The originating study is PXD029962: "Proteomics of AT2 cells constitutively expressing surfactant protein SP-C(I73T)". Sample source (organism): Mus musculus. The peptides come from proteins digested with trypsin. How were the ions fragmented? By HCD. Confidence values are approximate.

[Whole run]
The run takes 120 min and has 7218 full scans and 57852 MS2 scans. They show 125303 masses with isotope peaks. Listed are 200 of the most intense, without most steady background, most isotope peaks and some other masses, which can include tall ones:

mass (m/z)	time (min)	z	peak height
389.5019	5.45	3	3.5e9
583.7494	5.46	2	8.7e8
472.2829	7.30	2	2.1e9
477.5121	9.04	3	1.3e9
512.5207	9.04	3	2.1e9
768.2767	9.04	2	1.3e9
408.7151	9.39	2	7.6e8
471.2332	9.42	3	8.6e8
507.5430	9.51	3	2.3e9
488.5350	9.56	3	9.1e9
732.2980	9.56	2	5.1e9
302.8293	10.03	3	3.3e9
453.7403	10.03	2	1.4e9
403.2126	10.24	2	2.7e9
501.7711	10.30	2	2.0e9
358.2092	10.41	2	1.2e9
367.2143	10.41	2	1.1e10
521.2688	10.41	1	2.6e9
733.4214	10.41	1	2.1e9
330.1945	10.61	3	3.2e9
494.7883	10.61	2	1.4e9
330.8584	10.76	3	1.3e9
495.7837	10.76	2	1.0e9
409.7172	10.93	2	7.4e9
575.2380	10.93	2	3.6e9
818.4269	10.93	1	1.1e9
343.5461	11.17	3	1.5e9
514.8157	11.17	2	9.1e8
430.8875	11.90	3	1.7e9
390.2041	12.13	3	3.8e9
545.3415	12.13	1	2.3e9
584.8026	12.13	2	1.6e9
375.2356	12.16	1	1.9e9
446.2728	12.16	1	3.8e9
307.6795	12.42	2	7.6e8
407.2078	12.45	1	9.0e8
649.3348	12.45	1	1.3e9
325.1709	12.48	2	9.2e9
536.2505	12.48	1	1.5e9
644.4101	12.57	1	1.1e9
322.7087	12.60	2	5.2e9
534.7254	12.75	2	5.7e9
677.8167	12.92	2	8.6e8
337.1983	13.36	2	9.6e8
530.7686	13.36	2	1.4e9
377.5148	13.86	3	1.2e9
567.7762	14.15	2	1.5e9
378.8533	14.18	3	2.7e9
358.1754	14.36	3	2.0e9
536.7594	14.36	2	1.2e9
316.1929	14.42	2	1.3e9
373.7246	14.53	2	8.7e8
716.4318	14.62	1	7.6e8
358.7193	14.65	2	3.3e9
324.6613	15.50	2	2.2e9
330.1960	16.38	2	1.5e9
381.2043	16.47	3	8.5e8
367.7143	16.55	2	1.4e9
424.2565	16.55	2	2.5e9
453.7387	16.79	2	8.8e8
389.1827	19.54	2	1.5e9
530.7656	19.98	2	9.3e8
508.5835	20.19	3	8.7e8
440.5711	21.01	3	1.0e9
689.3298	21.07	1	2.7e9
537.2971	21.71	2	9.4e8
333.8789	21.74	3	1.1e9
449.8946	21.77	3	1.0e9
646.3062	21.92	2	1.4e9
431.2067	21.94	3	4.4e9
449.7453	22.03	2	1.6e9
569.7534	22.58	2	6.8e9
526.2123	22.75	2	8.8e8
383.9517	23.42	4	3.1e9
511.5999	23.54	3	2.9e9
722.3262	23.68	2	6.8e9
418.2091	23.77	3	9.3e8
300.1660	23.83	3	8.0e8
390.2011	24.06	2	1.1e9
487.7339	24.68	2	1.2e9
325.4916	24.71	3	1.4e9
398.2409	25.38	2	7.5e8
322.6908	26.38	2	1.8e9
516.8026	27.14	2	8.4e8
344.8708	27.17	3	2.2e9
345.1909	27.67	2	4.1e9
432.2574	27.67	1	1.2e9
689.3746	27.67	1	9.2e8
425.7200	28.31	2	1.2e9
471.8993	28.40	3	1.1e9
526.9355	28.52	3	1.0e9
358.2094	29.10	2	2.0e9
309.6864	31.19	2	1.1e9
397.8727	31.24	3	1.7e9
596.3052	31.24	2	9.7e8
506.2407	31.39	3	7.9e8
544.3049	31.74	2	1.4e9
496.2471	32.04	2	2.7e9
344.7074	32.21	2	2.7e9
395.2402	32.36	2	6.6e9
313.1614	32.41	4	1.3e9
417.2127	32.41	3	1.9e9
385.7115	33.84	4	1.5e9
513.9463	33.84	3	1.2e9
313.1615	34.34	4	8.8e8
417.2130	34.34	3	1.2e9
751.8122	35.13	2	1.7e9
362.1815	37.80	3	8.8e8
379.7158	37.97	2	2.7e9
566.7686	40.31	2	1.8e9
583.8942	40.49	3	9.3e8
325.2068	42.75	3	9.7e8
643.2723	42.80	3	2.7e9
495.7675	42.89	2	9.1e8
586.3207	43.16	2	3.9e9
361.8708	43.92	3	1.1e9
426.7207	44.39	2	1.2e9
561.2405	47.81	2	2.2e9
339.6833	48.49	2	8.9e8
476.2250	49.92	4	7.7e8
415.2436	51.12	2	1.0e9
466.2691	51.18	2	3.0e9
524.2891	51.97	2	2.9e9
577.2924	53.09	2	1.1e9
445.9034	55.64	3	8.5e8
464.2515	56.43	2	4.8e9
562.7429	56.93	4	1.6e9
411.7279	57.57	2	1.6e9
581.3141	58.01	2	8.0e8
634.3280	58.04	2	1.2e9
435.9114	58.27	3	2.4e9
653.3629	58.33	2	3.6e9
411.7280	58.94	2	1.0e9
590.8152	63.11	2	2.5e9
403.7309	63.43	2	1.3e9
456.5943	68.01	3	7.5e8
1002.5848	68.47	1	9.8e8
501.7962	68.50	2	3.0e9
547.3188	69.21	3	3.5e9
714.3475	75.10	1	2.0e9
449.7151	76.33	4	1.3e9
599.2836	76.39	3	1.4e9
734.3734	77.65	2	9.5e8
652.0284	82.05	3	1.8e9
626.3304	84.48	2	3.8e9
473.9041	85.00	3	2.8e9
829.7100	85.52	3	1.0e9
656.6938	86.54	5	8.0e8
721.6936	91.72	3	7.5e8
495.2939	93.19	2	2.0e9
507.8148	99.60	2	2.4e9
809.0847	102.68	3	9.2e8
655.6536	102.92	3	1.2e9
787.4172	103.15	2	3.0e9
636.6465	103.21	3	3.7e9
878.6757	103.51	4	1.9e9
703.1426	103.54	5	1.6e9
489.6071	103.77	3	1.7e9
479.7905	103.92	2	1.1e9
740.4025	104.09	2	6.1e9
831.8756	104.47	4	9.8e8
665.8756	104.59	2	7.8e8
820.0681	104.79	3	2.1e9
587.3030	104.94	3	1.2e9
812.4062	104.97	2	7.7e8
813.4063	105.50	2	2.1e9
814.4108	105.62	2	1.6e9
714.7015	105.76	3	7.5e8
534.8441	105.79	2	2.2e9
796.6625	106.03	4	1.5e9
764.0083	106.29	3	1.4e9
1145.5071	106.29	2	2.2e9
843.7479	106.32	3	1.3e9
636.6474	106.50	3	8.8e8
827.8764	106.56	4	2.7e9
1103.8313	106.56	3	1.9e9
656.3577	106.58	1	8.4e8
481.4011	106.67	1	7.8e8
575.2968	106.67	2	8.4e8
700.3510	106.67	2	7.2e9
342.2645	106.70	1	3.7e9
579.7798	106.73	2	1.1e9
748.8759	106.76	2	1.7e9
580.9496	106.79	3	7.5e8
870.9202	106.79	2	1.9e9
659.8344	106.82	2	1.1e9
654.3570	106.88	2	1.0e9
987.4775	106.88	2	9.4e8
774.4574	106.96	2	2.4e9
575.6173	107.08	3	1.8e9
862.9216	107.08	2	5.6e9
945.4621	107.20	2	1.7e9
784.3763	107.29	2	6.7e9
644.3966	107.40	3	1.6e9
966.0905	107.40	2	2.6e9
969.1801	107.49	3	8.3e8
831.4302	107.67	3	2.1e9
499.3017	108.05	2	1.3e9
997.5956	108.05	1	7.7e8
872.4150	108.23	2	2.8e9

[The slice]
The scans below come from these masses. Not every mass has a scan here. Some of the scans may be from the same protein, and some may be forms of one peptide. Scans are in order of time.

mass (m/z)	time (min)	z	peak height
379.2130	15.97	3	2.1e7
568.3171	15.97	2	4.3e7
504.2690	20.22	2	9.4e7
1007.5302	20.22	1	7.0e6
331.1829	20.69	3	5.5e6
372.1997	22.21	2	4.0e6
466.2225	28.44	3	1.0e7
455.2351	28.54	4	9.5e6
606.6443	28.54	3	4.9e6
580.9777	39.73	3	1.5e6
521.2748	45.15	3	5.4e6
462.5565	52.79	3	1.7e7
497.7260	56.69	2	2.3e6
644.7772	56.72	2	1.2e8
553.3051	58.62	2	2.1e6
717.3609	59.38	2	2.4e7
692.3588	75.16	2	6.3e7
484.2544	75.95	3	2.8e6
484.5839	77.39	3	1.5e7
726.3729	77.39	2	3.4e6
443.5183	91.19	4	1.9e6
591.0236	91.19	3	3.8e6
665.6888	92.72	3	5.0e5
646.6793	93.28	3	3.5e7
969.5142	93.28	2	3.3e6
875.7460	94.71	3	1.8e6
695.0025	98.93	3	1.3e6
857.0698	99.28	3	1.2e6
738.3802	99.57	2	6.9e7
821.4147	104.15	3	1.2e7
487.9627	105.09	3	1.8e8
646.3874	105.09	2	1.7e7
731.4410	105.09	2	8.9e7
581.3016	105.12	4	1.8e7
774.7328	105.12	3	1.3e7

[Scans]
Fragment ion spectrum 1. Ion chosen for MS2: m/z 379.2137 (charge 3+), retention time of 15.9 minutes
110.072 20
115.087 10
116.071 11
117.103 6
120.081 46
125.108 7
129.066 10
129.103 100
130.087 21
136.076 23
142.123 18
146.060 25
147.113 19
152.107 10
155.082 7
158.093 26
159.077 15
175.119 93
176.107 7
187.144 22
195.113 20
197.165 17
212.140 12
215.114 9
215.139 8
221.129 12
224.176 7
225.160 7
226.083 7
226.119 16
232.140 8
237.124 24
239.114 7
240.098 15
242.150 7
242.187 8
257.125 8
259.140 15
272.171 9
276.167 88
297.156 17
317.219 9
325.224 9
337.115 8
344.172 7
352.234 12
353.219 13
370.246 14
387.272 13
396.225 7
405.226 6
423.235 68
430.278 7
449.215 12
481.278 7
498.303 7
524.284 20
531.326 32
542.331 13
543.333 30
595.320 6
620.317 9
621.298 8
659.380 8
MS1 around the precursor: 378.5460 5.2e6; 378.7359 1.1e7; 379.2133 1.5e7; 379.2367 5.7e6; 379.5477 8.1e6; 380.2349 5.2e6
Putative peptide: KIQQNTFTR, 0.99
From: Filamin-A (Flna, Q8BTM8) (or a close relative)
Fragment ions: immonium F = 120.081, y1-NH3 = 158.093, y1 = 175.119, b2-H2O = 224.176, b2-NH3 = 225.160, int(IQ) = 242.150, b2 = 242.187, int(QQ) = 257.125, y2-NH3 = 259.140, y2 = 276.167, b3-H2O = 352.234, b3-NH3 = 353.219, b3 = 370.246, y3-H2O = 405.226, y3 = 423.235, b4-NH3 = 481.278, b4 = 498.303, y4 = 524.284, b5-NH3 = 595.320, y5-H2O = 620.317, y5-NH3 = 621.298

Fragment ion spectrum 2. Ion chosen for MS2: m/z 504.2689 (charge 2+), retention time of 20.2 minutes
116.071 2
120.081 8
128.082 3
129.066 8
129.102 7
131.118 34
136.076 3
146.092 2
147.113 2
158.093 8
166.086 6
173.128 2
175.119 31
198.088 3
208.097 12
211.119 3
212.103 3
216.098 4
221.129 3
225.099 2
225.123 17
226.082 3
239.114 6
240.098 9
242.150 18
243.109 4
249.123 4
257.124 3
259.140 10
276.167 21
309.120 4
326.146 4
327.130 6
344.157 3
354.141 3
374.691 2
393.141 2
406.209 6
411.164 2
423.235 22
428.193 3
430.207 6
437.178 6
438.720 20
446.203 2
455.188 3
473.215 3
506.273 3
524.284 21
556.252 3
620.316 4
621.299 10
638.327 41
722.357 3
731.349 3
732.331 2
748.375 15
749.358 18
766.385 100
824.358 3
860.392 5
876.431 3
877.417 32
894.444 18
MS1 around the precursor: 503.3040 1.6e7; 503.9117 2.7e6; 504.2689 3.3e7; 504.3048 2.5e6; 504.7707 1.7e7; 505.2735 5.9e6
Relative to scan 1, this peptide measures about 128.10 Da lighter. Shared peaks include that scan's y1, y2, y3 and y4. Moved by the same mass: scan 1's b3 to 242.150 (b2 here).
Putative peptide: IQQNTFTR, 0.99
From: Filamin-A (Flna, Q8BTM8) (or a close relative)
Fragment ions: immonium F = 120.081, y1-NH3 = 158.093, y1 = 175.119, int(NT-H2O) = 198.088, int(NT) = 216.098, int(TF-CO) = 221.129, b2-NH3 = 225.123, b2 = 242.150, int(QN) = 243.109, int(TF) = 249.123, int(QQ) = 257.124, y2-NH3 = 259.140, y2 = 276.167, int(QNT-H2O) = 326.146, int(QNT) = 344.157, y6-H2O(2+) = 374.691, y3-NH3 = 406.209, y3 = 423.235, y7-H2O(2+) = 438.720, y4-H2O = 506.273, y4 = 524.284, y5-H2O = 620.316, y5-NH3 = 621.299, y5 = 638.327, y6-H2O = 748.375, y6-NH3 = 749.358, y6 = 766.385, y7-H2O = 876.431, y7-NH3 = 877.417, y7 = 894.444

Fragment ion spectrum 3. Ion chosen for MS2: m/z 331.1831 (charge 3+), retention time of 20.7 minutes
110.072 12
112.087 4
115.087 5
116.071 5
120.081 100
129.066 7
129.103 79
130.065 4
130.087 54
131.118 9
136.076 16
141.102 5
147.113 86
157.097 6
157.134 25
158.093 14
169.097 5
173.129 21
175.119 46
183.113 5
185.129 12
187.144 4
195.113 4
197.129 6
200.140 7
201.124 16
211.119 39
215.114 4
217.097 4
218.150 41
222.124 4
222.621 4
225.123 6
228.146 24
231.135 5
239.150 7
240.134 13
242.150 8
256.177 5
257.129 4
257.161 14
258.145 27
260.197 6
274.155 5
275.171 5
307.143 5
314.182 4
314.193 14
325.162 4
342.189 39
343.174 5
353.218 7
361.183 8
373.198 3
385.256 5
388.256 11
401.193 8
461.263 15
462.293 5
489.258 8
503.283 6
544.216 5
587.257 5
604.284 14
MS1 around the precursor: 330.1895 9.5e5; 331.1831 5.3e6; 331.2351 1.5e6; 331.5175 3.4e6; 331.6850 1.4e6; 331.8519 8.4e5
Putative peptide: ARNFDLQK, 0.99
From: SEC14-like 3 (S. cerevisiae) (Sec14l3, Q5SQ27)
Fragment ions: immonium R-NH3 = 112.087, immonium F = 120.081, y1-H2O = 129.103, y1-NH3 = 130.087, y1 = 147.113, b2-NH3 = 211.119, b2 = 228.146, int(LQ) = 242.150, y2-H2O = 257.161, y2-NH3 = 258.145, y2 = 275.171, a3 = 314.193, b3-NH3 = 325.162, b3 = 342.189, y3 = 388.256, a4 = 461.263, b4 = 489.258, y4 = 503.283, b5-NH3 = 587.257, b5 = 604.284

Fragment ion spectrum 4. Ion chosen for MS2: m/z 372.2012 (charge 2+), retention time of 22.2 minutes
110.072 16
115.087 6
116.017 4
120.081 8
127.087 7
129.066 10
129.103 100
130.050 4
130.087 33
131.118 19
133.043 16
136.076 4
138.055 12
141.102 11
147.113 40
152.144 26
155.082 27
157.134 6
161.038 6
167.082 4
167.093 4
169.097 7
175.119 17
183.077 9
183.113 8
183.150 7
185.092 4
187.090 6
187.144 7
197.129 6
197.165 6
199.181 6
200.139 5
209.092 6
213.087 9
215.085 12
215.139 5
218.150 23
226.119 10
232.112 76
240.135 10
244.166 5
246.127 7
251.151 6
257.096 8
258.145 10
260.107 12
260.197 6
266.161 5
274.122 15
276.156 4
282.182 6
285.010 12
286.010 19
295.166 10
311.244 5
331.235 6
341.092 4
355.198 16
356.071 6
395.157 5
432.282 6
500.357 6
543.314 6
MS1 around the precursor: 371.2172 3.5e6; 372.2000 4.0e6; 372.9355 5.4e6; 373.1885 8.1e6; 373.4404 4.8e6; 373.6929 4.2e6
Putative peptide: [Gln->pyro-Glu]-QAETLAK, 0.99
From: SEC14-like 3 (S. cerevisiae) (Sec14l3, Q5SQ27)
Fragment ions: y1-H2O = 129.103, y1-NH3 = 130.087, y1 = 147.113, a2 = 155.082, b2 = 183.077, y2-H2O = 200.139, y2 = 218.150, y3 = 331.235, b4-H2O = 395.157, y4 = 432.282, y5-H2O = 543.314

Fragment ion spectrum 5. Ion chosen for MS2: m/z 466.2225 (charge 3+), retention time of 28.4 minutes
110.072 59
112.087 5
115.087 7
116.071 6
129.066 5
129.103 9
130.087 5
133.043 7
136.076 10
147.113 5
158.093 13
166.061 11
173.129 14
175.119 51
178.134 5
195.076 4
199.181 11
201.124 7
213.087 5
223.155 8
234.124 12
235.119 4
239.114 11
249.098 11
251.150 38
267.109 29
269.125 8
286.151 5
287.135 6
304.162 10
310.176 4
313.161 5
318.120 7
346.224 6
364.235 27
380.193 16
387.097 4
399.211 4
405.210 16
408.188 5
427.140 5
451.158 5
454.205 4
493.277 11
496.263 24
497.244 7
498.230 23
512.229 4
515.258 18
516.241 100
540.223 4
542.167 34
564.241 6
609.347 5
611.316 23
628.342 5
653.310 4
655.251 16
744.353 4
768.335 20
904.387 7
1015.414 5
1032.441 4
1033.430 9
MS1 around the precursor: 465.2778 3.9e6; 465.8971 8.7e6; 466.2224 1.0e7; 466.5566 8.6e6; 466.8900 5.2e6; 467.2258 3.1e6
Putative peptide: ILHEC[Carbamidomethyl]DLQ[Ammonia-loss]TER, 0.60; IHLEC[Carbamidomethyl]DLQ[Ammonia-loss]TER, 0.10
The peaks leave doubt about the order of one residue pair.
From: SEC14-like 3 (S. cerevisiae) (Sec14l3, Q5SQ27), if the peptide is right
Fragment ions (top candidate): immonium H = 110.072, immonium R-NH3 = 112.087, immonium C(cam) = 133.043, y1-NH3 = 158.093, y1 = 175.119, int(Q[Ammonia-loss]T-H2O) = 195.076, a2 = 199.181, int(Q[Ammonia-loss]T) = 213.087, int(LH-CO) = 223.155, int(HE-CO) = 239.114, int(HE-H2O) = 249.098, int(LH) = 251.150, int(HE) = 267.109, y2-H2O = 286.151, y2-NH3 = 287.135, y2 = 304.162, b3-H2O = 346.224, b3 = 364.235, int(LHE) = 380.193, y3 = 405.210, int(HEC[Carbamidomethyl]) = 427.140, b4 = 493.277, y4-H2O = 498.230, y4 = 516.241, int(LHEC[Carbamidomethyl]) = 540.223, int(HEC[Carbamidomethyl]D) = 542.167, y5-H2O = 611.316, b5 = 653.310, y6 = 744.353, b6 = 768.335, y7 = 904.387, y8-H2O = 1015.414, y8 = 1033.430

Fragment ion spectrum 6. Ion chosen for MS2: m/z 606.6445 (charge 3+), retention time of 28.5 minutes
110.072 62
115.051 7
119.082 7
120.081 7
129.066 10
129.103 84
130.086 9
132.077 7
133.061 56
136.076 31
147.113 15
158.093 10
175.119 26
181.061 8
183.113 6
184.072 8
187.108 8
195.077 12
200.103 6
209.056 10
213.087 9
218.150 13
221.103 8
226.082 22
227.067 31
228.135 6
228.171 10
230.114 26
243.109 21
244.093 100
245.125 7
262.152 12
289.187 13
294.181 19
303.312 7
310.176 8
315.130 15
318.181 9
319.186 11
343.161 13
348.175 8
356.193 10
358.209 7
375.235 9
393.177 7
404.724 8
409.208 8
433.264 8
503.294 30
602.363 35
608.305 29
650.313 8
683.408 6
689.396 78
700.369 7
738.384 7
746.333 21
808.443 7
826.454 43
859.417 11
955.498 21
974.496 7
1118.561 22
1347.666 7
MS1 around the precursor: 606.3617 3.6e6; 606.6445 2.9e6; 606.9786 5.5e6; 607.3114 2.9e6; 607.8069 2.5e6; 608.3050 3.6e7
Putative peptide: DQVKTQYEHSVQISR, 0.99
From: SEC14-like 3 (S. cerevisiae) (Sec14l3, Q5SQ27)
Fragment ions: immonium H = 110.072, immonium Y = 136.076, y1-NH3 = 158.093, y1 = 175.119, int(SV) = 187.108, b2-H2O = 226.082, b2-NH3 = 227.067, int(QV) = 228.135, int(VK) = 228.171, int(TQ) = 230.114, b2 = 244.093, y2-NH3 = 245.125, y2 = 262.152, b3 = 343.161, y3-NH3 = 358.209, y3 = 375.235, int(TQY) = 393.177, y7-H2O(2+) = 404.724, y4 = 503.294, y5 = 602.363, y6 = 689.396, b6 = 700.369, y12(2+) = 738.384, y7-H2O = 808.443, y7 = 826.454, y8 = 955.498, y9 = 1118.561, y11 = 1347.666

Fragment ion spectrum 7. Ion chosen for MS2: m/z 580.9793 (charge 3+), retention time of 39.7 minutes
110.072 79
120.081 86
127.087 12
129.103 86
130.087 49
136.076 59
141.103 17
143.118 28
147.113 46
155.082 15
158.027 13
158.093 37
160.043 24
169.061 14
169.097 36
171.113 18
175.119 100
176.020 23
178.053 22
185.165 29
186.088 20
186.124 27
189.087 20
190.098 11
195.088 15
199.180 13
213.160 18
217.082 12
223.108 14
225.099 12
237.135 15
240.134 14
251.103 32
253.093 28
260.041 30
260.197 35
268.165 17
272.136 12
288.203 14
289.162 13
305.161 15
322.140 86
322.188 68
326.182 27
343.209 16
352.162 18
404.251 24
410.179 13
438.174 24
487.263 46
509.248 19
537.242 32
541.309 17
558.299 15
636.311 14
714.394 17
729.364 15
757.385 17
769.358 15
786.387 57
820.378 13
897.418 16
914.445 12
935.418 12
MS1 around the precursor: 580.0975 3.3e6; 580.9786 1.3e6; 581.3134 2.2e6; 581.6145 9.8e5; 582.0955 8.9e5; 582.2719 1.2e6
Putative peptide: VK[Carbamidomethyl]AFGPGLQGGNAGSPAR, 0.20; [Carbamidomethyl]-VKAFGPGLQGGNAGSPAR, 0.15
Too few site-determining ions to place the modification firmly.
From: Filamin-A (Flna, Q8BTM8), if the peptide is right
Fragment ions (top candidate): immonium F = 120.081, y1-NH3 = 158.093, y1 = 175.119, b2-NH3 = 268.165, y3-NH3 = 326.182, y3 = 343.209, y5 = 487.263, y6 = 558.299, b7 = 714.394, y8 = 729.364, y9-NH3 = 769.358, y9 = 786.387, y10-NH3 = 897.418, y10 = 914.445

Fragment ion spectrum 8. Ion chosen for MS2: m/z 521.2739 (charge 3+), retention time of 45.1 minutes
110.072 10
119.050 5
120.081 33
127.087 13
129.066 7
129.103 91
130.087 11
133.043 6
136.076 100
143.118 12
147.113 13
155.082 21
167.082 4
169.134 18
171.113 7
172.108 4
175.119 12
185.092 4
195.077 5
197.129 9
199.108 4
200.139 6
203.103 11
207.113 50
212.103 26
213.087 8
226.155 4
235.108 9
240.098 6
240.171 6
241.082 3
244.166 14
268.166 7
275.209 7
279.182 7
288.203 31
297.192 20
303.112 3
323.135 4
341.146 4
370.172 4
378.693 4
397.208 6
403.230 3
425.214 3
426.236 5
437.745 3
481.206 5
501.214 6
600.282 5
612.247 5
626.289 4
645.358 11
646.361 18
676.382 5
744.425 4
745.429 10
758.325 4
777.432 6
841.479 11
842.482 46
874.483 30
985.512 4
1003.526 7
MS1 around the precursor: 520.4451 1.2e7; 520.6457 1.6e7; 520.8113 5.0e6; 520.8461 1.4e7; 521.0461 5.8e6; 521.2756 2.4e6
Putative peptide: AYGPGIEPTGNMVKK, 0.99
From: Filamin-A (Flna, Q8BTM8)
Fragment ions: y1-H2O = 129.103, y1-NH3 = 130.087, immonium Y = 136.076, y1 = 147.113, a2 = 207.113, int(GPG) = 212.103, b2 = 235.108, int(PGI) = 268.166, y2 = 275.209, int(GNM) = 303.112, int(PTGN) = 370.172, int(PGIE) = 397.208, y8(2+) = 437.745, int(PTGNM) = 501.214, int(PTGNMV) = 600.282, y6 = 676.382, y7 = 777.432, y8 = 874.483, y9-H2O = 985.512, y9 = 1003.526

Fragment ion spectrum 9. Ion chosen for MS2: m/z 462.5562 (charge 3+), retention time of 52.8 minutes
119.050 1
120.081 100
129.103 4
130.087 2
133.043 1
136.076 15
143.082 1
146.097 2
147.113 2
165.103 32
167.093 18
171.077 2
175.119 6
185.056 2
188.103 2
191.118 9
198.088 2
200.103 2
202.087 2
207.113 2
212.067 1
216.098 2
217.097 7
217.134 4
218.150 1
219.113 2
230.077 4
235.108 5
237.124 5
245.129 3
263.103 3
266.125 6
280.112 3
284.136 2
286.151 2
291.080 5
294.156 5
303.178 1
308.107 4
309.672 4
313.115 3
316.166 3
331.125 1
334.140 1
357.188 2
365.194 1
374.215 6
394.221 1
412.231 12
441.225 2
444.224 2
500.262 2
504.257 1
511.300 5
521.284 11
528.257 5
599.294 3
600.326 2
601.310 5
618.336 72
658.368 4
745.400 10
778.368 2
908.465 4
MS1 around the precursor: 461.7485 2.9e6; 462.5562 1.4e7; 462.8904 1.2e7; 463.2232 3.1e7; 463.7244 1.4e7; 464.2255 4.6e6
Putative peptide: FDNTYSFVH[Carbamidomethyl]AK, 0.75
From: SEC14-like 3 (S. cerevisiae) (Sec14l3, Q5SQ27), if the peptide is right
Fragment ions: immonium F = 120.081, y1-H2O = 129.103, y1-NH3 = 130.087, immonium Y = 136.076, y1 = 147.113, y2 = 218.150, a2 = 235.108, b2 = 263.103, int(DNT-H2O) = 313.115, int(DNT) = 331.125, int(VH[Carbamidomethyl]A) = 365.194, y3-H2O = 394.221, y3 = 412.231, int(FVH[Carbamidomethyl]) = 441.225, y4 = 511.300, int(SFVH[Carbamidomethyl]) = 528.257, y5 = 658.368, y6 = 745.400, y7 = 908.465

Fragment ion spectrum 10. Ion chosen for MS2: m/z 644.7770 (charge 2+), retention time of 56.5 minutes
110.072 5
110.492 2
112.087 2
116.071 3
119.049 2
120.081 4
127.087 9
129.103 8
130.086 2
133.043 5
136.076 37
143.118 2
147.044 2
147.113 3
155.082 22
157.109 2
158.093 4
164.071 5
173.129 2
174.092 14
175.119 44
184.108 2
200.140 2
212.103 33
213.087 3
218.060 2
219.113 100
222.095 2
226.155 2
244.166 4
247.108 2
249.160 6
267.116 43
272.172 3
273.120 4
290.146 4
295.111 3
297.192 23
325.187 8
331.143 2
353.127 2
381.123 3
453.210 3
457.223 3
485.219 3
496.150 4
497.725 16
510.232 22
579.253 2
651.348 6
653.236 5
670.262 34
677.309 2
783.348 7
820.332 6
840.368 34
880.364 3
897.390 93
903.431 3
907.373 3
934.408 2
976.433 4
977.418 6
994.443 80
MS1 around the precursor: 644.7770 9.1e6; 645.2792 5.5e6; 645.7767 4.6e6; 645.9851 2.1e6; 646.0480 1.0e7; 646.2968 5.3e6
Putative peptide: YMPGGLC[Carbamidomethyl]GYDR, 0.99
From: SEC14-like 3 (S. cerevisiae) (Sec14l3, Q5SQ27)
Fragment ions: immonium R-NH3 = 112.087, int(PG-CO) = 127.087, immonium C(cam) = 133.043, immonium Y = 136.076, int(PG) = 155.082, y1-H2O = 157.109, y1-NH3 = 158.093, y1 = 175.119, int(PGG) = 212.103, int(C[Carbamidomethyl]G) = 218.060, a2 = 267.116, y2-NH3 = 273.120, y2 = 290.146, b2 = 295.111, int(PGGL) = 325.187, int(GLC[Carbamidomethyl]) = 331.143, int(C[Carbamidomethyl]GY) = 381.123, y3 = 453.210, int(PGGLC[Carbamidomethyl]) = 485.219, int(C[Carbamidomethyl]GYD) = 496.150, y9(2+) = 497.725, y4 = 510.232, y5-NH3 = 653.236, y5 = 670.262, y6 = 783.348, y7 = 840.368, y8-NH3 = 880.364, y8 = 897.390, y9-H2O = 976.433, y9-NH3 = 977.418, y9 = 994.443

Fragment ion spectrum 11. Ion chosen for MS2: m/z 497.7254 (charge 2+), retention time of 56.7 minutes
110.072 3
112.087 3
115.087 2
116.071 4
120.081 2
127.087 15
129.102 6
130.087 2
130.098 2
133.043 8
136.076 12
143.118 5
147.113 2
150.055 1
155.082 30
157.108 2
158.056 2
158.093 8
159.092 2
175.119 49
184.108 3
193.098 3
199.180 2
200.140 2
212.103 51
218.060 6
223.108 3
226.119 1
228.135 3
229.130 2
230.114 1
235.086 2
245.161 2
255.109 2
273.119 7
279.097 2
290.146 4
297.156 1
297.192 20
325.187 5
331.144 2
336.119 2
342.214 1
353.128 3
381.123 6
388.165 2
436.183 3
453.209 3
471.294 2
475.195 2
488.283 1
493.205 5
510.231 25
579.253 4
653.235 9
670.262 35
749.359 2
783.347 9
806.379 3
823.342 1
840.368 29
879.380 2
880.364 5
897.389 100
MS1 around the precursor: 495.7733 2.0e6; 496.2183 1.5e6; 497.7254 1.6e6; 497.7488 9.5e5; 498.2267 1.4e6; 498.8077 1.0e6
Against scan 10, the neutral mass is about 294.10 Da lighter. The two peak together, so the shorter may have broken off the longer in the ion source. The peaks in common include that scan's y1, y2, y3, y4, y5, y6, y7 and y8.
Putative peptide: PGGLC[Carbamidomethyl]GYDR, 0.99
From: SEC14-like 3 (S. cerevisiae) (Sec14l3, Q5SQ27)
Fragment ions: immonium R-NH3 = 112.087, a2 = 127.087, immonium C(cam) = 133.043, immonium Y = 136.076, b2 = 155.082, y1-H2O = 157.108, y1-NH3 = 158.093, y1 = 175.119, a3 = 184.108, b3 = 212.103, int(C[Carbamidomethyl]G) = 218.060, int(GGL) = 228.135, y2-NH3 = 273.119, int(YD) = 279.097, y2 = 290.146, a4 = 297.192, b4 = 325.187, int(GLC[Carbamidomethyl]) = 331.144, int(GYD) = 336.119, int(C[Carbamidomethyl]GY) = 381.123, int(GGLC[Carbamidomethyl]) = 388.165, y3-NH3 = 436.183, y3 = 453.209, y4-NH3 = 493.205, y4 = 510.231, y5-NH3 = 653.235, y5 = 670.262, y6 = 783.347, y7-NH3 = 823.342, y7 = 840.368, y8-H2O = 879.380, y8-NH3 = 880.364, y8 = 897.389

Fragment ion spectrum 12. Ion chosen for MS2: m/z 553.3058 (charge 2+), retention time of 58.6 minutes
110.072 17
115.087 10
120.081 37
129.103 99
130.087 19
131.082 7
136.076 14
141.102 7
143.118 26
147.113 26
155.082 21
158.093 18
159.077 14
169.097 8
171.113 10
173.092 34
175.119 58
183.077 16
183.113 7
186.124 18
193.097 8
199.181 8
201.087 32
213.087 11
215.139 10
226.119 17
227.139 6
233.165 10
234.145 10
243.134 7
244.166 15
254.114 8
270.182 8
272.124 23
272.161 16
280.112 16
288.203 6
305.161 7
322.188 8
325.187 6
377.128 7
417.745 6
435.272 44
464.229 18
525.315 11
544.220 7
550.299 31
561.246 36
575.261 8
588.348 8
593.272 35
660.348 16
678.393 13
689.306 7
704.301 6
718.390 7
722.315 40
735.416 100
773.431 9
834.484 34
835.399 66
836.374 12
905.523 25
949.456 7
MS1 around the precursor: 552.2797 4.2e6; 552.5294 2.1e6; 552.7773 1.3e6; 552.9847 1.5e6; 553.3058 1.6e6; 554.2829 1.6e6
Putative peptide: EAAVGKDLFR, 0.99
From: Glutathione S-transferase theta-1 (Gstt1, Q64471)
Fragment ions: immonium F = 120.081, y1-NH3 = 158.093, a2 = 173.092, y1 = 175.119, b2-H2O = 183.077, b2 = 201.087, b3-H2O = 254.114, b3 = 272.124, y2-NH3 = 305.161, y2 = 322.188, y7(2+) = 417.745, y3 = 435.272, y4 = 550.299, y5 = 678.393, y6-NH3 = 718.390, y6 = 735.416, y7 = 834.484, y8 = 905.523

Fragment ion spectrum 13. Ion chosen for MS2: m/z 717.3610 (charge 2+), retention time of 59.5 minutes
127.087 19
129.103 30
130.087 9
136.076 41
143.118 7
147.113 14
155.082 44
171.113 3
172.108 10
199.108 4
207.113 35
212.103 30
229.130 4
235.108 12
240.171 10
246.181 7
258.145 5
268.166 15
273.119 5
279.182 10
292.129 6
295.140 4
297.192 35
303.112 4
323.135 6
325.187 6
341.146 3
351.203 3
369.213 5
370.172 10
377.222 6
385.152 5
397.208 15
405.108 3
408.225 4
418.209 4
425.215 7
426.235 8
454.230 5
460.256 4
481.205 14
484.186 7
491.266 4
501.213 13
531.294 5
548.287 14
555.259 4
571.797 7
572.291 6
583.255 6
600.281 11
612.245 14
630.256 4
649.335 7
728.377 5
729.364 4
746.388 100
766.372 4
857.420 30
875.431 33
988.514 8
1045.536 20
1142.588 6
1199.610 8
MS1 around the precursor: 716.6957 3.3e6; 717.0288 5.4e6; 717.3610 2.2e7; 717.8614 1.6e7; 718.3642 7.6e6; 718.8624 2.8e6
Compared with scan 8, the neutral mass is about 128.09 Da lighter. The peaks in common include that scan's b2 and y1. Shifted by that mass: scan 8's y6 to 548.287 (y5 here), y7 to 649.335 (y6 here), y8 to 746.388 (y7 here), y9 to 875.431 (y8 here).
Putative peptide: AYGPGIEPTGNMVK, 0.99
From: Filamin-A (Flna, Q8BTM8)
Fragment ions: int(GP-CO) = 127.087, y1-H2O = 129.103, y1-NH3 = 130.087, immonium Y = 136.076, int(GI-CO) = 143.118, y1 = 147.113, int(GP) = 155.082, int(GI) = 171.113, int(PT) = 199.108, a2 = 207.113, int(GPG) = 212.103, b2 = 235.108, y2 = 246.181, int(PGI) = 268.166, int(TGN) = 273.119, b3 = 292.129, int(GNM) = 303.112, int(GPGI) = 325.187, int(PTGN) = 370.172, y3 = 377.222, int(PGIE) = 397.208, y4 = 491.266, int(PTGNM) = 501.213, y5 = 548.287, y11(2+) = 571.797, int(PTGNMV) = 600.281, y6 = 649.335, y7-H2O = 728.377, y7-NH3 = 729.364, y7 = 746.388, y8-H2O = 857.420, y8 = 875.431, y9 = 988.514, y10 = 1045.536, y11 = 1142.588, y12 = 1199.610

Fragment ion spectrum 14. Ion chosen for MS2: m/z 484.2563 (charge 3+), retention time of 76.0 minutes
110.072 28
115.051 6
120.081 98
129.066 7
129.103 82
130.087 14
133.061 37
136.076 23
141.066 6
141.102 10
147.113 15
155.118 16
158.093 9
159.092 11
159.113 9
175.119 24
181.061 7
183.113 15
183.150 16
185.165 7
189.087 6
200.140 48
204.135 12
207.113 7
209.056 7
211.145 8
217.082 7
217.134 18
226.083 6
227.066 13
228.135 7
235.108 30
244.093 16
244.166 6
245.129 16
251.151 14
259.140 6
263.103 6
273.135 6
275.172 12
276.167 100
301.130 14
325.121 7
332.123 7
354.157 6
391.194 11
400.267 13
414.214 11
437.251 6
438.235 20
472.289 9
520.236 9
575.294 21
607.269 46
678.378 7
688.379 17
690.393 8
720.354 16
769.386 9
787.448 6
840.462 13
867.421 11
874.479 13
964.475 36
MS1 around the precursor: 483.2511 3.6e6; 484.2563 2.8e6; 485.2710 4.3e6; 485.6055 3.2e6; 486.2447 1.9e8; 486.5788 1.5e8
Putative peptide: NLMKPFLSEDTR, 0.90
From: SEC14-like 3 (S. cerevisiae) (Sec14l3, Q5SQ27)
Fragment ions: immonium F = 120.081, y1-NH3 = 158.093, y1 = 175.119, a2 = 200.140, b2 = 228.135, y2-NH3 = 259.140, y2 = 276.167, y3 = 391.194, y4 = 520.236, y5 = 607.269, y6 = 720.354, y7 = 867.421, y8 = 964.475

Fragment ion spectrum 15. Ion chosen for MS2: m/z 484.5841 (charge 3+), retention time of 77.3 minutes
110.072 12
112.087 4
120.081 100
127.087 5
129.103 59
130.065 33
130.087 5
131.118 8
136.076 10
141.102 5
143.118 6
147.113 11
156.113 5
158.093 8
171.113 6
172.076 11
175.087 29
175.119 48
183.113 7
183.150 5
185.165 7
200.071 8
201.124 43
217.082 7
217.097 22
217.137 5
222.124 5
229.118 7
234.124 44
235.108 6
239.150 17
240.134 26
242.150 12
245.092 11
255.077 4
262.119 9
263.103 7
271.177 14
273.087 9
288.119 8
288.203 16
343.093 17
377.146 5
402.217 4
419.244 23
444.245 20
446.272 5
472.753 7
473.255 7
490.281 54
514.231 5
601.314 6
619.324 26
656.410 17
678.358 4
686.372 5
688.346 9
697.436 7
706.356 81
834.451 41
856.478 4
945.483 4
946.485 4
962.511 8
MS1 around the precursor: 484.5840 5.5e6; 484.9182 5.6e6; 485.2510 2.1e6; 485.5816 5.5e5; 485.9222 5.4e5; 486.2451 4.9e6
Putative peptide: NFDLQKSEAMLR, 0.99
From: SEC14-like 3 (S. cerevisiae) (Sec14l3, Q5SQ27)
Fragment ions: immonium R-NH3 = 112.087, immonium F = 120.081, y1-NH3 = 158.093, y1 = 175.119, int(DL-CO) = 201.124, int(SE) = 217.082, int(DL) = 229.118, a2 = 234.124, int(FD-CO) = 235.108, int(LQ) = 242.150, b2-NH3 = 245.092, b2 = 262.119, int(FD) = 263.103, y2-NH3 = 271.177, int(SEA) = 288.119, y2 = 288.203, b3 = 377.146, y3-NH3 = 402.217, y3 = 419.244, y8-H2O(2+) = 472.753, y4-NH3 = 473.255, y4 = 490.281, y5-H2O = 601.314, y5 = 619.324, y6-H2O = 688.346, y6 = 706.356, y7 = 834.451, y8-NH3 = 945.483, y8-NH3 M+1 = 946.485, y8 = 962.511

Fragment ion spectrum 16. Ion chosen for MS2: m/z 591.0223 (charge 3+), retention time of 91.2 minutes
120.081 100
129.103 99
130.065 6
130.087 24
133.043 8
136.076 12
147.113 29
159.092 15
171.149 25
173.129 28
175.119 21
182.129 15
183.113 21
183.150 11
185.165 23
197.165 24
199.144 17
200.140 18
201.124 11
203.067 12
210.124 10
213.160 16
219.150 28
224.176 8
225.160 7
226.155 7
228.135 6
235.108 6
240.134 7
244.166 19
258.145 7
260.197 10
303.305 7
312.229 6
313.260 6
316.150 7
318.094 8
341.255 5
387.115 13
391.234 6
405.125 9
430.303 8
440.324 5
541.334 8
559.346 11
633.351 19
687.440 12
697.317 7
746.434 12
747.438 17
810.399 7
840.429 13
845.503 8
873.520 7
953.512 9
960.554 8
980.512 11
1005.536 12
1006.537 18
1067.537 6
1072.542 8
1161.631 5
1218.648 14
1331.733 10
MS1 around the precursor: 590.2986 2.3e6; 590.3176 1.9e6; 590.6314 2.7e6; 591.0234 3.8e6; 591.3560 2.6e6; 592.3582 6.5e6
Putative peptide: KIVVLGSNSWKEGLLK, 0.99
From: SEC14-like 3 (S. cerevisiae) (Sec14l3, Q5SQ27)
Fragment ions: y1-H2O = 129.103, y1-NH3 = 130.087, y1 = 147.113, immonium W = 159.092, b2-H2O = 224.176, b2-NH3 = 225.160, int(LGS-H2O) = 240.134, int(LGS) = 258.145, y2 = 260.197, int(IVV) = 312.229, a3 = 313.260, b3 = 341.255, y4 = 430.303, b4 = 440.324, y5-H2O = 541.334, y5 = 559.346, y6 = 687.440, y7 = 873.520, y8 = 960.554, y10 = 1161.631, y11 = 1218.648, y12 = 1331.733

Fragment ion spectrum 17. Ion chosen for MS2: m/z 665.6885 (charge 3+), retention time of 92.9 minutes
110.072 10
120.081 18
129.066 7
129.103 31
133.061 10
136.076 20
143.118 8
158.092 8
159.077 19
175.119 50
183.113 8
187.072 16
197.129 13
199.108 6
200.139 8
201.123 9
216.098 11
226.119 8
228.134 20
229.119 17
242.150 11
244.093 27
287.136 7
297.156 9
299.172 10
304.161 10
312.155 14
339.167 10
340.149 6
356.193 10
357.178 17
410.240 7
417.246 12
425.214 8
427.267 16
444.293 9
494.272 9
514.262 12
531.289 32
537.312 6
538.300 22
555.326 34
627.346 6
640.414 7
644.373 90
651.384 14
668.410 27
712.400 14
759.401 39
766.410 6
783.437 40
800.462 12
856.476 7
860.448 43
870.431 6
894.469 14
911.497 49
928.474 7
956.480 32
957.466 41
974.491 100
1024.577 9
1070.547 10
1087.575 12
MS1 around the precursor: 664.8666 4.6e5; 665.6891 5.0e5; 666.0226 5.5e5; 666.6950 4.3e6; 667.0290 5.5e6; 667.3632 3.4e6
Putative peptide: DAGEGLLAVQITDPEGK[Carbamidomethyl]PK, 0.35
From: Filamin-A (Flna, Q8BTM8), if the peptide is right
Fragment ions: y1-H2O = 129.103, a2 = 159.077, b2 = 187.072, a3 = 216.098, b3 = 244.093, y5-H2O(2+) = 299.172, y18(3+) = 627.346, y6 = 712.400, y8 = 928.474

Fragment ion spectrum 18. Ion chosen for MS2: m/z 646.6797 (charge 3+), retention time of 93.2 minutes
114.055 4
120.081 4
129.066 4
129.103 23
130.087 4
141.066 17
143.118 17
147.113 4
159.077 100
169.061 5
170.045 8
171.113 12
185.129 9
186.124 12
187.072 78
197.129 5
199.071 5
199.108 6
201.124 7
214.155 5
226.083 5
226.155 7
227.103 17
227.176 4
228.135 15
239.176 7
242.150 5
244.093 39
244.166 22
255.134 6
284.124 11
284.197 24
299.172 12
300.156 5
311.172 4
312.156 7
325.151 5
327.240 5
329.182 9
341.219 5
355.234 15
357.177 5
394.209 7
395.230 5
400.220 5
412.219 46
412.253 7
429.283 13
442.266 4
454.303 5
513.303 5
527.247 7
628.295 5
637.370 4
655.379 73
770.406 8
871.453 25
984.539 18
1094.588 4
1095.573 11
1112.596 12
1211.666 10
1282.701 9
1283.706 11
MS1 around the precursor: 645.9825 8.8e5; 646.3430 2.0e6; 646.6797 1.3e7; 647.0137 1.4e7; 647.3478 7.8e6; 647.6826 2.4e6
Putative peptide: DAGEGLLAVQITDPEGKPK, 0.99
From: Filamin-A (Flna, Q8BTM8)
Fragment ions: int(AG) = 129.066, y1-H2O = 129.103, y1-NH3 = 130.087, int(GL-CO) = 143.118, y1 = 147.113, a2 = 159.077, b2-H2O = 169.061, int(GL) = 171.113, int(LA) = 185.129, int(GK) = 186.124, b2 = 187.072, int(PE-CO) = 199.108, int(QI-CO) = 214.155, b3-H2O = 226.083, y2-H2O = 226.155, int(PE) = 227.103, int(LL) = 227.176, int(VQ) = 228.135, int(QI) = 242.150, b3 = 244.093, y2 = 244.166, int(PEG) = 284.124, int(GLL) = 284.197, int(AVQ) = 299.172, int(EGL) = 300.156, int(VQI) = 341.219, y3-NH3 = 355.234, int(GEGL) = 357.177, int(PEGK) = 412.219, y4-NH3 = 412.253, y4 = 429.283, int(VQIT) = 442.266, y6-H2O = 637.370, y6 = 655.379, y7 = 770.406, y8 = 871.453, y9 = 984.539, y10-H2O = 1094.588, y10-NH3 = 1095.573, y10 = 1112.596, y11 = 1211.666, y12 = 1282.701, y12 M+1 = 1283.706

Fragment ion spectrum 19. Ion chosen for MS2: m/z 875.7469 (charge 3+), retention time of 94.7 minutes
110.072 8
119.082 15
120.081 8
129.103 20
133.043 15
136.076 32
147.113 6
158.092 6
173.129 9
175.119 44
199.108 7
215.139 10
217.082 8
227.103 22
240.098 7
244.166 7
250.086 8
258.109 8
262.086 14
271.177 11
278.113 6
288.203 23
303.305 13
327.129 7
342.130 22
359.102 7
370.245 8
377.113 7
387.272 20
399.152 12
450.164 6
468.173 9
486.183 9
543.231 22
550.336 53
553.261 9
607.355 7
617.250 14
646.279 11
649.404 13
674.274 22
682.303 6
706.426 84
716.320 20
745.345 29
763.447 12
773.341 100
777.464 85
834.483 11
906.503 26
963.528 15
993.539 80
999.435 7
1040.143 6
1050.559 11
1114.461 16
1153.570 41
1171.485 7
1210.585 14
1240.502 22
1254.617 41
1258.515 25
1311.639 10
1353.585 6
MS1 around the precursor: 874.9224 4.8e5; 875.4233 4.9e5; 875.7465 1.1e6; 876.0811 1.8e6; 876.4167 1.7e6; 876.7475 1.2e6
Putative peptide: YNAH[Carbamidomethyl]MVPEDGSLTC[Carbamidomethyl]SEAGVYVLR, 0.70
From: SEC14-like 3 (S. cerevisiae) (Sec14l3, Q5SQ27), if the peptide is right
Fragment ions: immonium H = 110.072, immonium C(cam) = 133.043, immonium Y = 136.076, y1-NH3 = 158.092, y1 = 175.119, int(PE-CO) = 199.108, int(LT) = 215.139, int(SE) = 217.082, int(PE) = 227.103, int(EAG-H2O) = 240.098, int(EAG) = 258.109, int(TC[Carbamidomethyl]) = 262.086, y2-NH3 = 271.177, b2 = 278.113, y2 = 288.203, int(PED) = 342.130, int(C[Carbamidomethyl]SE-H2O) = 359.102, y3-NH3 = 370.245, int(C[Carbamidomethyl]SE) = 377.113, y3 = 387.272, int(PEDG) = 399.152, int(PEDGS) = 486.183, b4 = 543.231, y4 = 550.336, a5 = 646.279, y5 = 649.404, b5 = 674.274, y6 = 706.426, a6 = 745.345, b6 = 773.341, y7 = 777.464, y8 = 906.503, y9 = 993.539, b8 = 999.435, b9 = 1114.461, y10 = 1153.570, b10 = 1171.485, b11-H2O = 1240.502, y11 = 1254.617, b11 = 1258.515, b12-H2O = 1353.585

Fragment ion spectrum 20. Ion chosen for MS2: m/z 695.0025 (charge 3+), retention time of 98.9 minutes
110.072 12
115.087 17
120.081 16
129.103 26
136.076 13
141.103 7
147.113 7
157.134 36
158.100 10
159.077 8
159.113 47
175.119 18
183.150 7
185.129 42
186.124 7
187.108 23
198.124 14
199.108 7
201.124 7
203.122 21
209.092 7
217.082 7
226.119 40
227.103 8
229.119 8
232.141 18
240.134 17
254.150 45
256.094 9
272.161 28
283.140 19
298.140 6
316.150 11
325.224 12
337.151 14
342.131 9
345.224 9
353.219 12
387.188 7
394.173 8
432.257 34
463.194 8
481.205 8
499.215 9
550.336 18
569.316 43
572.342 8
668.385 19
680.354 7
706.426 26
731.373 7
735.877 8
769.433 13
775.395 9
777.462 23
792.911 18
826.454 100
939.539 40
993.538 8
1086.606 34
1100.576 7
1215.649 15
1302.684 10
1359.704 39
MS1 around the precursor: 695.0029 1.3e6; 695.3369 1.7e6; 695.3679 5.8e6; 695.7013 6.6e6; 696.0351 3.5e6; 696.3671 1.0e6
Putative peptide: MVPEDGSLTC[Carbamidomethyl]SEAGVYVLR, 0.85
From: SEC14-like 3 (S. cerevisiae) (Sec14l3, Q5SQ27)
Fragment ions: immonium Y = 136.076, y1 = 175.119, a2 = 203.122, y4 = 550.336, y6 = 706.426, y7 = 777.462, y9 = 993.538

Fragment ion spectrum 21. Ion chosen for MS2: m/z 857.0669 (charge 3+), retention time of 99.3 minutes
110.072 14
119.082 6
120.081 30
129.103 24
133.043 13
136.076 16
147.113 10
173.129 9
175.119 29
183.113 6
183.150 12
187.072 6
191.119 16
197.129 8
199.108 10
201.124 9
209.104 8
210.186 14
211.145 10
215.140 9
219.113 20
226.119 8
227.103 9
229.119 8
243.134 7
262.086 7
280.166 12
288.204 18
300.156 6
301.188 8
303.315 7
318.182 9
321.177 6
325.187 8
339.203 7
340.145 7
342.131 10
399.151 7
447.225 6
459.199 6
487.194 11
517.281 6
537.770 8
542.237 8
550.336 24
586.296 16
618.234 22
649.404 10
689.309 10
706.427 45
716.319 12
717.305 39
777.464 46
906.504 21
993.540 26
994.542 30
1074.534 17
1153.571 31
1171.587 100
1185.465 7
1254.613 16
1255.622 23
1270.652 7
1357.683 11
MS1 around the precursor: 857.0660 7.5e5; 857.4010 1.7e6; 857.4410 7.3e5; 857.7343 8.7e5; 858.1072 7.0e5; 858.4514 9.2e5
Against scan 20, this peptide measures about 486.19 Da heavier. The peaks in common include that scan's y1, y4, y6, y7 and y9.
Putative peptide: YN[Deamidated]AHMVPEDGSLTC[Carbamidomethyl]SEAGVYVLR, 0.95
From: SEC14-like 3 (S. cerevisiae) (Sec14l3, Q5SQ27)
Fragment ions: immonium H = 110.072, immonium C(cam) = 133.043, immonium Y = 136.076, y1 = 175.119, y2 = 288.204, int(AHM) = 340.145, int(PED) = 342.131, int(PEDG) = 399.151, a4 = 459.199, b4 = 487.194, y4 = 550.336, b5 = 618.234, y5 = 649.404, a6 = 689.309, y6 = 706.427, b6 = 717.305, y7 = 777.464, y8 = 906.504, y9 = 993.540, y9 M+1 = 994.542, y10 = 1153.571, y11 = 1254.613, y11 M+1 = 1255.622

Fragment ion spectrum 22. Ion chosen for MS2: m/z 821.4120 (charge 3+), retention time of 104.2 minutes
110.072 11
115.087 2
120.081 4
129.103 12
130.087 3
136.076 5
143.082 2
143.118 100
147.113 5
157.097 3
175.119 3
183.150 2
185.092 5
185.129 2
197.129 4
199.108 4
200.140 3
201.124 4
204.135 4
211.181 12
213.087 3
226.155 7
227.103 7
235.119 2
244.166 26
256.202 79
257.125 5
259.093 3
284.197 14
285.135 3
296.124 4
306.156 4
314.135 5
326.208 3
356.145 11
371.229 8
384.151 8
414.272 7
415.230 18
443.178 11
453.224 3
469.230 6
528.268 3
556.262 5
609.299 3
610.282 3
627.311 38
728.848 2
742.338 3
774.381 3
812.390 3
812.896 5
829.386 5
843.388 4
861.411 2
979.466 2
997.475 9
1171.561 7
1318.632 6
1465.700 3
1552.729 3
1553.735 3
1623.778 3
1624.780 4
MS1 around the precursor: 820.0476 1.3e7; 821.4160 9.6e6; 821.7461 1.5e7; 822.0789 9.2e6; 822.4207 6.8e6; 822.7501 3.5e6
Putative peptide: [Carbamidomethyl]-LISPEELPAHFGGTLTDPDGNPK, 0.70
From: SEC14-like 3 (S. cerevisiae) (Sec14l3, Q5SQ27), if the peptide is right
Fragment ions: immonium H = 110.072, immonium F = 120.081, y1-H2O = 129.103, y1-NH3 = 130.087, a1 = 143.118, y1 = 147.113, int(SP-CO) = 157.097, int(SP) = 185.092, int(PE-CO) = 199.108, int(IS) = 201.124, int(DP) = 213.087, y2-H2O = 226.155, int(PE) = 227.103, y2 = 244.166, a2 = 256.202, int(EE) = 259.093, b2 = 284.197, int(HF) = 285.135, int(SPE-H2O) = 296.124, int(PAH) = 306.156, int(SPE) = 314.135, int(PEE) = 356.145, b3 = 371.229, int(PDGN) = 384.151, y4 = 415.230, int(SPEE) = 443.178, int(PAHF) = 453.224, int(PEEL) = 469.230, y6-H2O = 609.299, y6-NH3 = 610.282, y6 = 627.311, y7 = 742.338, y16(2+) = 812.390, y16(2+) M+1 = 812.896, y8 = 843.388, y12 = 1171.561, y13 = 1318.632, y16 = 1623.778, y16 M+1 = 1624.780

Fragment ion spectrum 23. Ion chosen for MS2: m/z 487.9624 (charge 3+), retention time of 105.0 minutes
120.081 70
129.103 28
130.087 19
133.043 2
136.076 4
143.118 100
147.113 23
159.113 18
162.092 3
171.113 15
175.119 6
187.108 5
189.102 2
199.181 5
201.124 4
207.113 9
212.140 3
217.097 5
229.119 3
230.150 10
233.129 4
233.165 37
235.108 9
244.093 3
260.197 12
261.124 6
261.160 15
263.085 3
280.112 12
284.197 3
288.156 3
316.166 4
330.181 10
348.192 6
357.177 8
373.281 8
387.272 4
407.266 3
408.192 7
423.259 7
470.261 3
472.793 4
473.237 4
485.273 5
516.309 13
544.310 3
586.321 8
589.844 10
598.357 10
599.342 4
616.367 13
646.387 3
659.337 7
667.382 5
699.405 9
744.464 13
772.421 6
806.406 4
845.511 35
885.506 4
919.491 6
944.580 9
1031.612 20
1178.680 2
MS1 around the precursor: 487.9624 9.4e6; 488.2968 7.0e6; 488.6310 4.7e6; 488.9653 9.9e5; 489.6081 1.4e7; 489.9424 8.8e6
Putative peptide: GLLFSVTKQDLLK, 0.99
From: SEC14-like 3 (S. cerevisiae) (Sec14l3, Q5SQ27)
Fragment ions: immonium F = 120.081, y1-H2O = 129.103, y1-NH3 = 130.087, a2 = 143.118, y1 = 147.113, int(SV-CO) = 159.113, b2 = 171.113, int(SV) = 187.108, int(VT) = 201.124, int(FS-CO) = 207.113, int(TK-H2O) = 212.140, int(FS-H2O) = 217.097, int(DL) = 229.119, int(TK) = 230.150, int(LF-CO) = 233.165, int(FS) = 235.108, int(QD) = 244.093, y2 = 260.197, int(LF) = 261.160, b3 = 284.197, int(SVT) = 288.156, int(LFS-H2O) = 330.181, int(LFS) = 348.192, int(QDL) = 357.177, y3 = 373.281, y7(2+) = 423.259, int(QDLL) = 470.261, y8(2+) = 472.793, int(TKQD) = 473.237, int(KQDL) = 485.273, y9(2+) = 516.309, y10(2+) = 589.844, y5-H2O = 598.357, y5-NH3 = 599.342, y5 = 616.367, y11(2+) = 646.387, y6 = 744.464, y7 = 845.511, y8 = 944.580, y9 = 1031.612, y10 = 1178.680

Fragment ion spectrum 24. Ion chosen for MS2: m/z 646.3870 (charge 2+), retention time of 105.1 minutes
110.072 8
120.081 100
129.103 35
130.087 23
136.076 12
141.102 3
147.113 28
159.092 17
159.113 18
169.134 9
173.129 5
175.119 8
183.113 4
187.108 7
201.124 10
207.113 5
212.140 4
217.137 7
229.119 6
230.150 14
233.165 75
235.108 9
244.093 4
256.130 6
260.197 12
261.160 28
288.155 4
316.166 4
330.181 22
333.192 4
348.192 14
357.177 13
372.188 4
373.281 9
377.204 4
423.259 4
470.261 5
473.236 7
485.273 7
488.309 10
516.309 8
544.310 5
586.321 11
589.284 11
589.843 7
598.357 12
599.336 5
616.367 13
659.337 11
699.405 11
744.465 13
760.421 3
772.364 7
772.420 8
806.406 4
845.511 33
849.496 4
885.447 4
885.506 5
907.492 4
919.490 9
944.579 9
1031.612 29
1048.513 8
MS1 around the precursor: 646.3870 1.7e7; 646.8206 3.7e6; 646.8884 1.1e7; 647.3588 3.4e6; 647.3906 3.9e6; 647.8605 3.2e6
Compared with scan 23, this peptide measures about 170.11 Da lighter. The two peak together, so the shorter may have broken off the longer in the ion source. The peaks in common include that scan's y5, y6, y7, y7(2+), y8, y9, y9(2+) and y10(2+).
Putative peptide: LFSVTKQDLLK, 0.99
From: SEC14-like 3 (S. cerevisiae) (Sec14l3, Q5SQ27)
Fragment ions: immonium F = 120.081, y1-H2O = 129.103, y1-NH3 = 130.087, y1 = 147.113, int(SV-CO) = 159.113, int(VT-CO) = 173.129, int(VT-H2O) = 183.113, int(SV) = 187.108, int(VT) = 201.124, int(FS-CO) = 207.113, int(TK-H2O) = 212.140, int(DL) = 229.119, int(TK) = 230.150, a2 = 233.165, int(FS) = 235.108, int(QD) = 244.093, y2 = 260.197, b2 = 261.160, int(SVT) = 288.155, b3-H2O = 330.181, b3 = 348.192, int(QDL) = 357.177, int(KQD) = 372.188, y3 = 373.281, y7(2+) = 423.259, int(QDLL) = 470.261, int(TKQD) = 473.236, int(KQDL) = 485.273, y4 = 488.309, y9(2+) = 516.309, y10(2+) = 589.843, y5-H2O = 598.357, y5-NH3 = 599.336, y5 = 616.367, y6 = 744.465, y7 = 845.511, b8 = 919.490, y8 = 944.579, y9 = 1031.612

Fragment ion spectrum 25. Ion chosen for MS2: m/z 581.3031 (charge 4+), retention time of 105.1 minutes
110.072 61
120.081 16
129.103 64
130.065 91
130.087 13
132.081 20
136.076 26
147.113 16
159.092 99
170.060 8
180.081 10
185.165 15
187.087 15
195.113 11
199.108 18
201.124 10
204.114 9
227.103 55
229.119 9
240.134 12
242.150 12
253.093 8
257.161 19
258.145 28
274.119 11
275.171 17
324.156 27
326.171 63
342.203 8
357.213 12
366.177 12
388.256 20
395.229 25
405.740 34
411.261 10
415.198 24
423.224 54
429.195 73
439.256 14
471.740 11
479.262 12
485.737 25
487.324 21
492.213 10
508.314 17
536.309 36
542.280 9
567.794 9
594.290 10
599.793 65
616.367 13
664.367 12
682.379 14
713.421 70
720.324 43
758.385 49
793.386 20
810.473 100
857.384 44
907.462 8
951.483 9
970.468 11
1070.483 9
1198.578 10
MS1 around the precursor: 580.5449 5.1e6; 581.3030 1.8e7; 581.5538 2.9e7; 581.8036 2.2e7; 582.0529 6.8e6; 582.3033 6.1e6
Putative peptide: KTM[Oxidation]DIDHILDWQPPEVIQK, 0.99
From: SEC14-like 3 (S. cerevisiae) (Sec14l3, Q5SQ27)
Fragment ions: immonium H = 110.072, y1-H2O = 129.103, y1-NH3 = 130.087, y1 = 147.113, immonium W = 159.092, int(PP) = 195.113, int(PE-CO) = 199.108, int(DI-CO) = 201.124, int(PE) = 227.103, int(DI) = 229.119, int(IQ) = 242.150, int(DH) = 253.093, y2-H2O = 257.161, y2-NH3 = 258.145, y2 = 275.171, int(PPE) = 324.156, int(PEV) = 326.171, int(ILD) = 342.203, y6(2+) = 357.213, int(IDH) = 366.177, y3 = 388.256, y7(2+) = 405.740, int(LDW) = 415.198, int(PPEV) = 423.224, b7(2+) = 429.195, int(PEVI) = 439.256, int(IDHI) = 479.262, b8(2+) = 485.737, y4 = 487.324, b4 = 492.213, int(PPEVI) = 536.309, b9(2+) = 542.280, b10(2+) = 599.793, y5 = 616.367, int(PPEVIQ) = 664.367, y6 = 713.421, b6 = 720.324, b7-CH4SO = 793.386, y7 = 810.473, b7 = 857.384, b8 = 970.468, b10 = 1198.578

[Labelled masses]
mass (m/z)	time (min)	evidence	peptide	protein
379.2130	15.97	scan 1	KIQQNTFTR	Flna (or a close relative)
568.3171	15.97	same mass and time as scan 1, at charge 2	KIQQNTFTR	Flna (or a close relative)
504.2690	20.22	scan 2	IQQNTFTR	Flna (or a close relative)
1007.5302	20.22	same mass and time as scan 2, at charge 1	IQQNTFTR	Flna (or a close relative)
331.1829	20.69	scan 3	ARNFDLQK	Sec14l3
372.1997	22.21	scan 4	[Gln->pyro-Glu]-QAETLAK	Sec14l3
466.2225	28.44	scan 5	ILHEC[Carbamidomethyl]DLQ[Ammonia-loss]TER (uncertain)	Sec14l3, if the peptide is right
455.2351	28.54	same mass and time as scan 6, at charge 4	DQVKTQYEHSVQISR	Sec14l3
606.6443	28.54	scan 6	DQVKTQYEHSVQISR	Sec14l3
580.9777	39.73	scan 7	VK[Carbamidomethyl]AFGPGLQGGNAGSPAR (only a guess)	Flna, if the peptide is right
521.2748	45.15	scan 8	AYGPGIEPTGNMVKK	Flna
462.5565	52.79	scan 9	FDNTYSFVH[Carbamidomethyl]AK (uncertain)	Sec14l3, if the peptide is right
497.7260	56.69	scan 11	PGGLC[Carbamidomethyl]GYDR	Sec14l3
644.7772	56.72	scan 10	YMPGGLC[Carbamidomethyl]GYDR	Sec14l3
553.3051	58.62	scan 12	EAAVGKDLFR	Gstt1
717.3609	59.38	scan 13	AYGPGIEPTGNMVK	Flna
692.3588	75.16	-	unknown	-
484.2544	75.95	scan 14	NLMKPFLSEDTR	Sec14l3
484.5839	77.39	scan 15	NFDLQKSEAMLR	Sec14l3
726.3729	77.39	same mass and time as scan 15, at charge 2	NFDLQKSEAMLR	Sec14l3
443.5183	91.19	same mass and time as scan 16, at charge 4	KIVVLGSNSWKEGLLK	Sec14l3
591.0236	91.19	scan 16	KIVVLGSNSWKEGLLK	Sec14l3
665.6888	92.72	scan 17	DAGEGLLAVQITDPEGK[Carbamidomethyl]PK (only a guess)	Flna, if the peptide is right
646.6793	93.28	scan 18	DAGEGLLAVQITDPEGKPK	Flna
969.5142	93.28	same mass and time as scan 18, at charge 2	DAGEGLLAVQITDPEGKPK	Flna
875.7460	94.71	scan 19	YNAH[Carbamidomethyl]MVPEDGSLTC[Carbamidomethyl]SEAGVYVLR (uncertain)	Sec14l3, if the peptide is right
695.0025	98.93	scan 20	MVPEDGSLTC[Carbamidomethyl]SEAGVYVLR	Sec14l3
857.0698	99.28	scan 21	YN[Deamidated]AHMVPEDGSLTC[Carbamidomethyl]SEAGVYVLR	Sec14l3
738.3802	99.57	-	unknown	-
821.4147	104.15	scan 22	[Carbamidomethyl]-LISPEELPAHFGGTLTDPDGNPK (uncertain)	Sec14l3, if the peptide is right
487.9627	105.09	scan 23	GLLFSVTKQDLLK	Sec14l3
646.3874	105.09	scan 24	LFSVTKQDLLK	Sec14l3
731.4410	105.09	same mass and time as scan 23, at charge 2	GLLFSVTKQDLLK	Sec14l3
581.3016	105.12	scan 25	KTM[Oxidation]DIDHILDWQPPEVIQK	Sec14l3
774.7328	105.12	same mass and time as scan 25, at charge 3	KTM[Oxidation]DIDHILDWQPPEVIQK	Sec14l3

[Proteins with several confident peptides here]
- Scans 1, 2, 8, 13 and 18: 5 peptides of Filamin-A (Flna, Q8BTM8). These scans cover residues 43-51, 286-300 and 1574-1592 of its 2647 residues. 2 of the peptides could also come from a close relative. Scans 7 and 17 may belong here too.
- Scans 3, 4, 6, 10, 11, 14, 15, 16, 20, 21, 23, 24 and 25: 13 peptides of SEC14-like 3 (S. cerevisiae) (Sec14l3, Q5SQ27). These scans cover residues 12-18, 44-57, 64-93, 110-122, 203-214, 216-231, 273-287 and 343-365 of its 401 residues. Scans 5, 9, 19 and 22 may belong here too.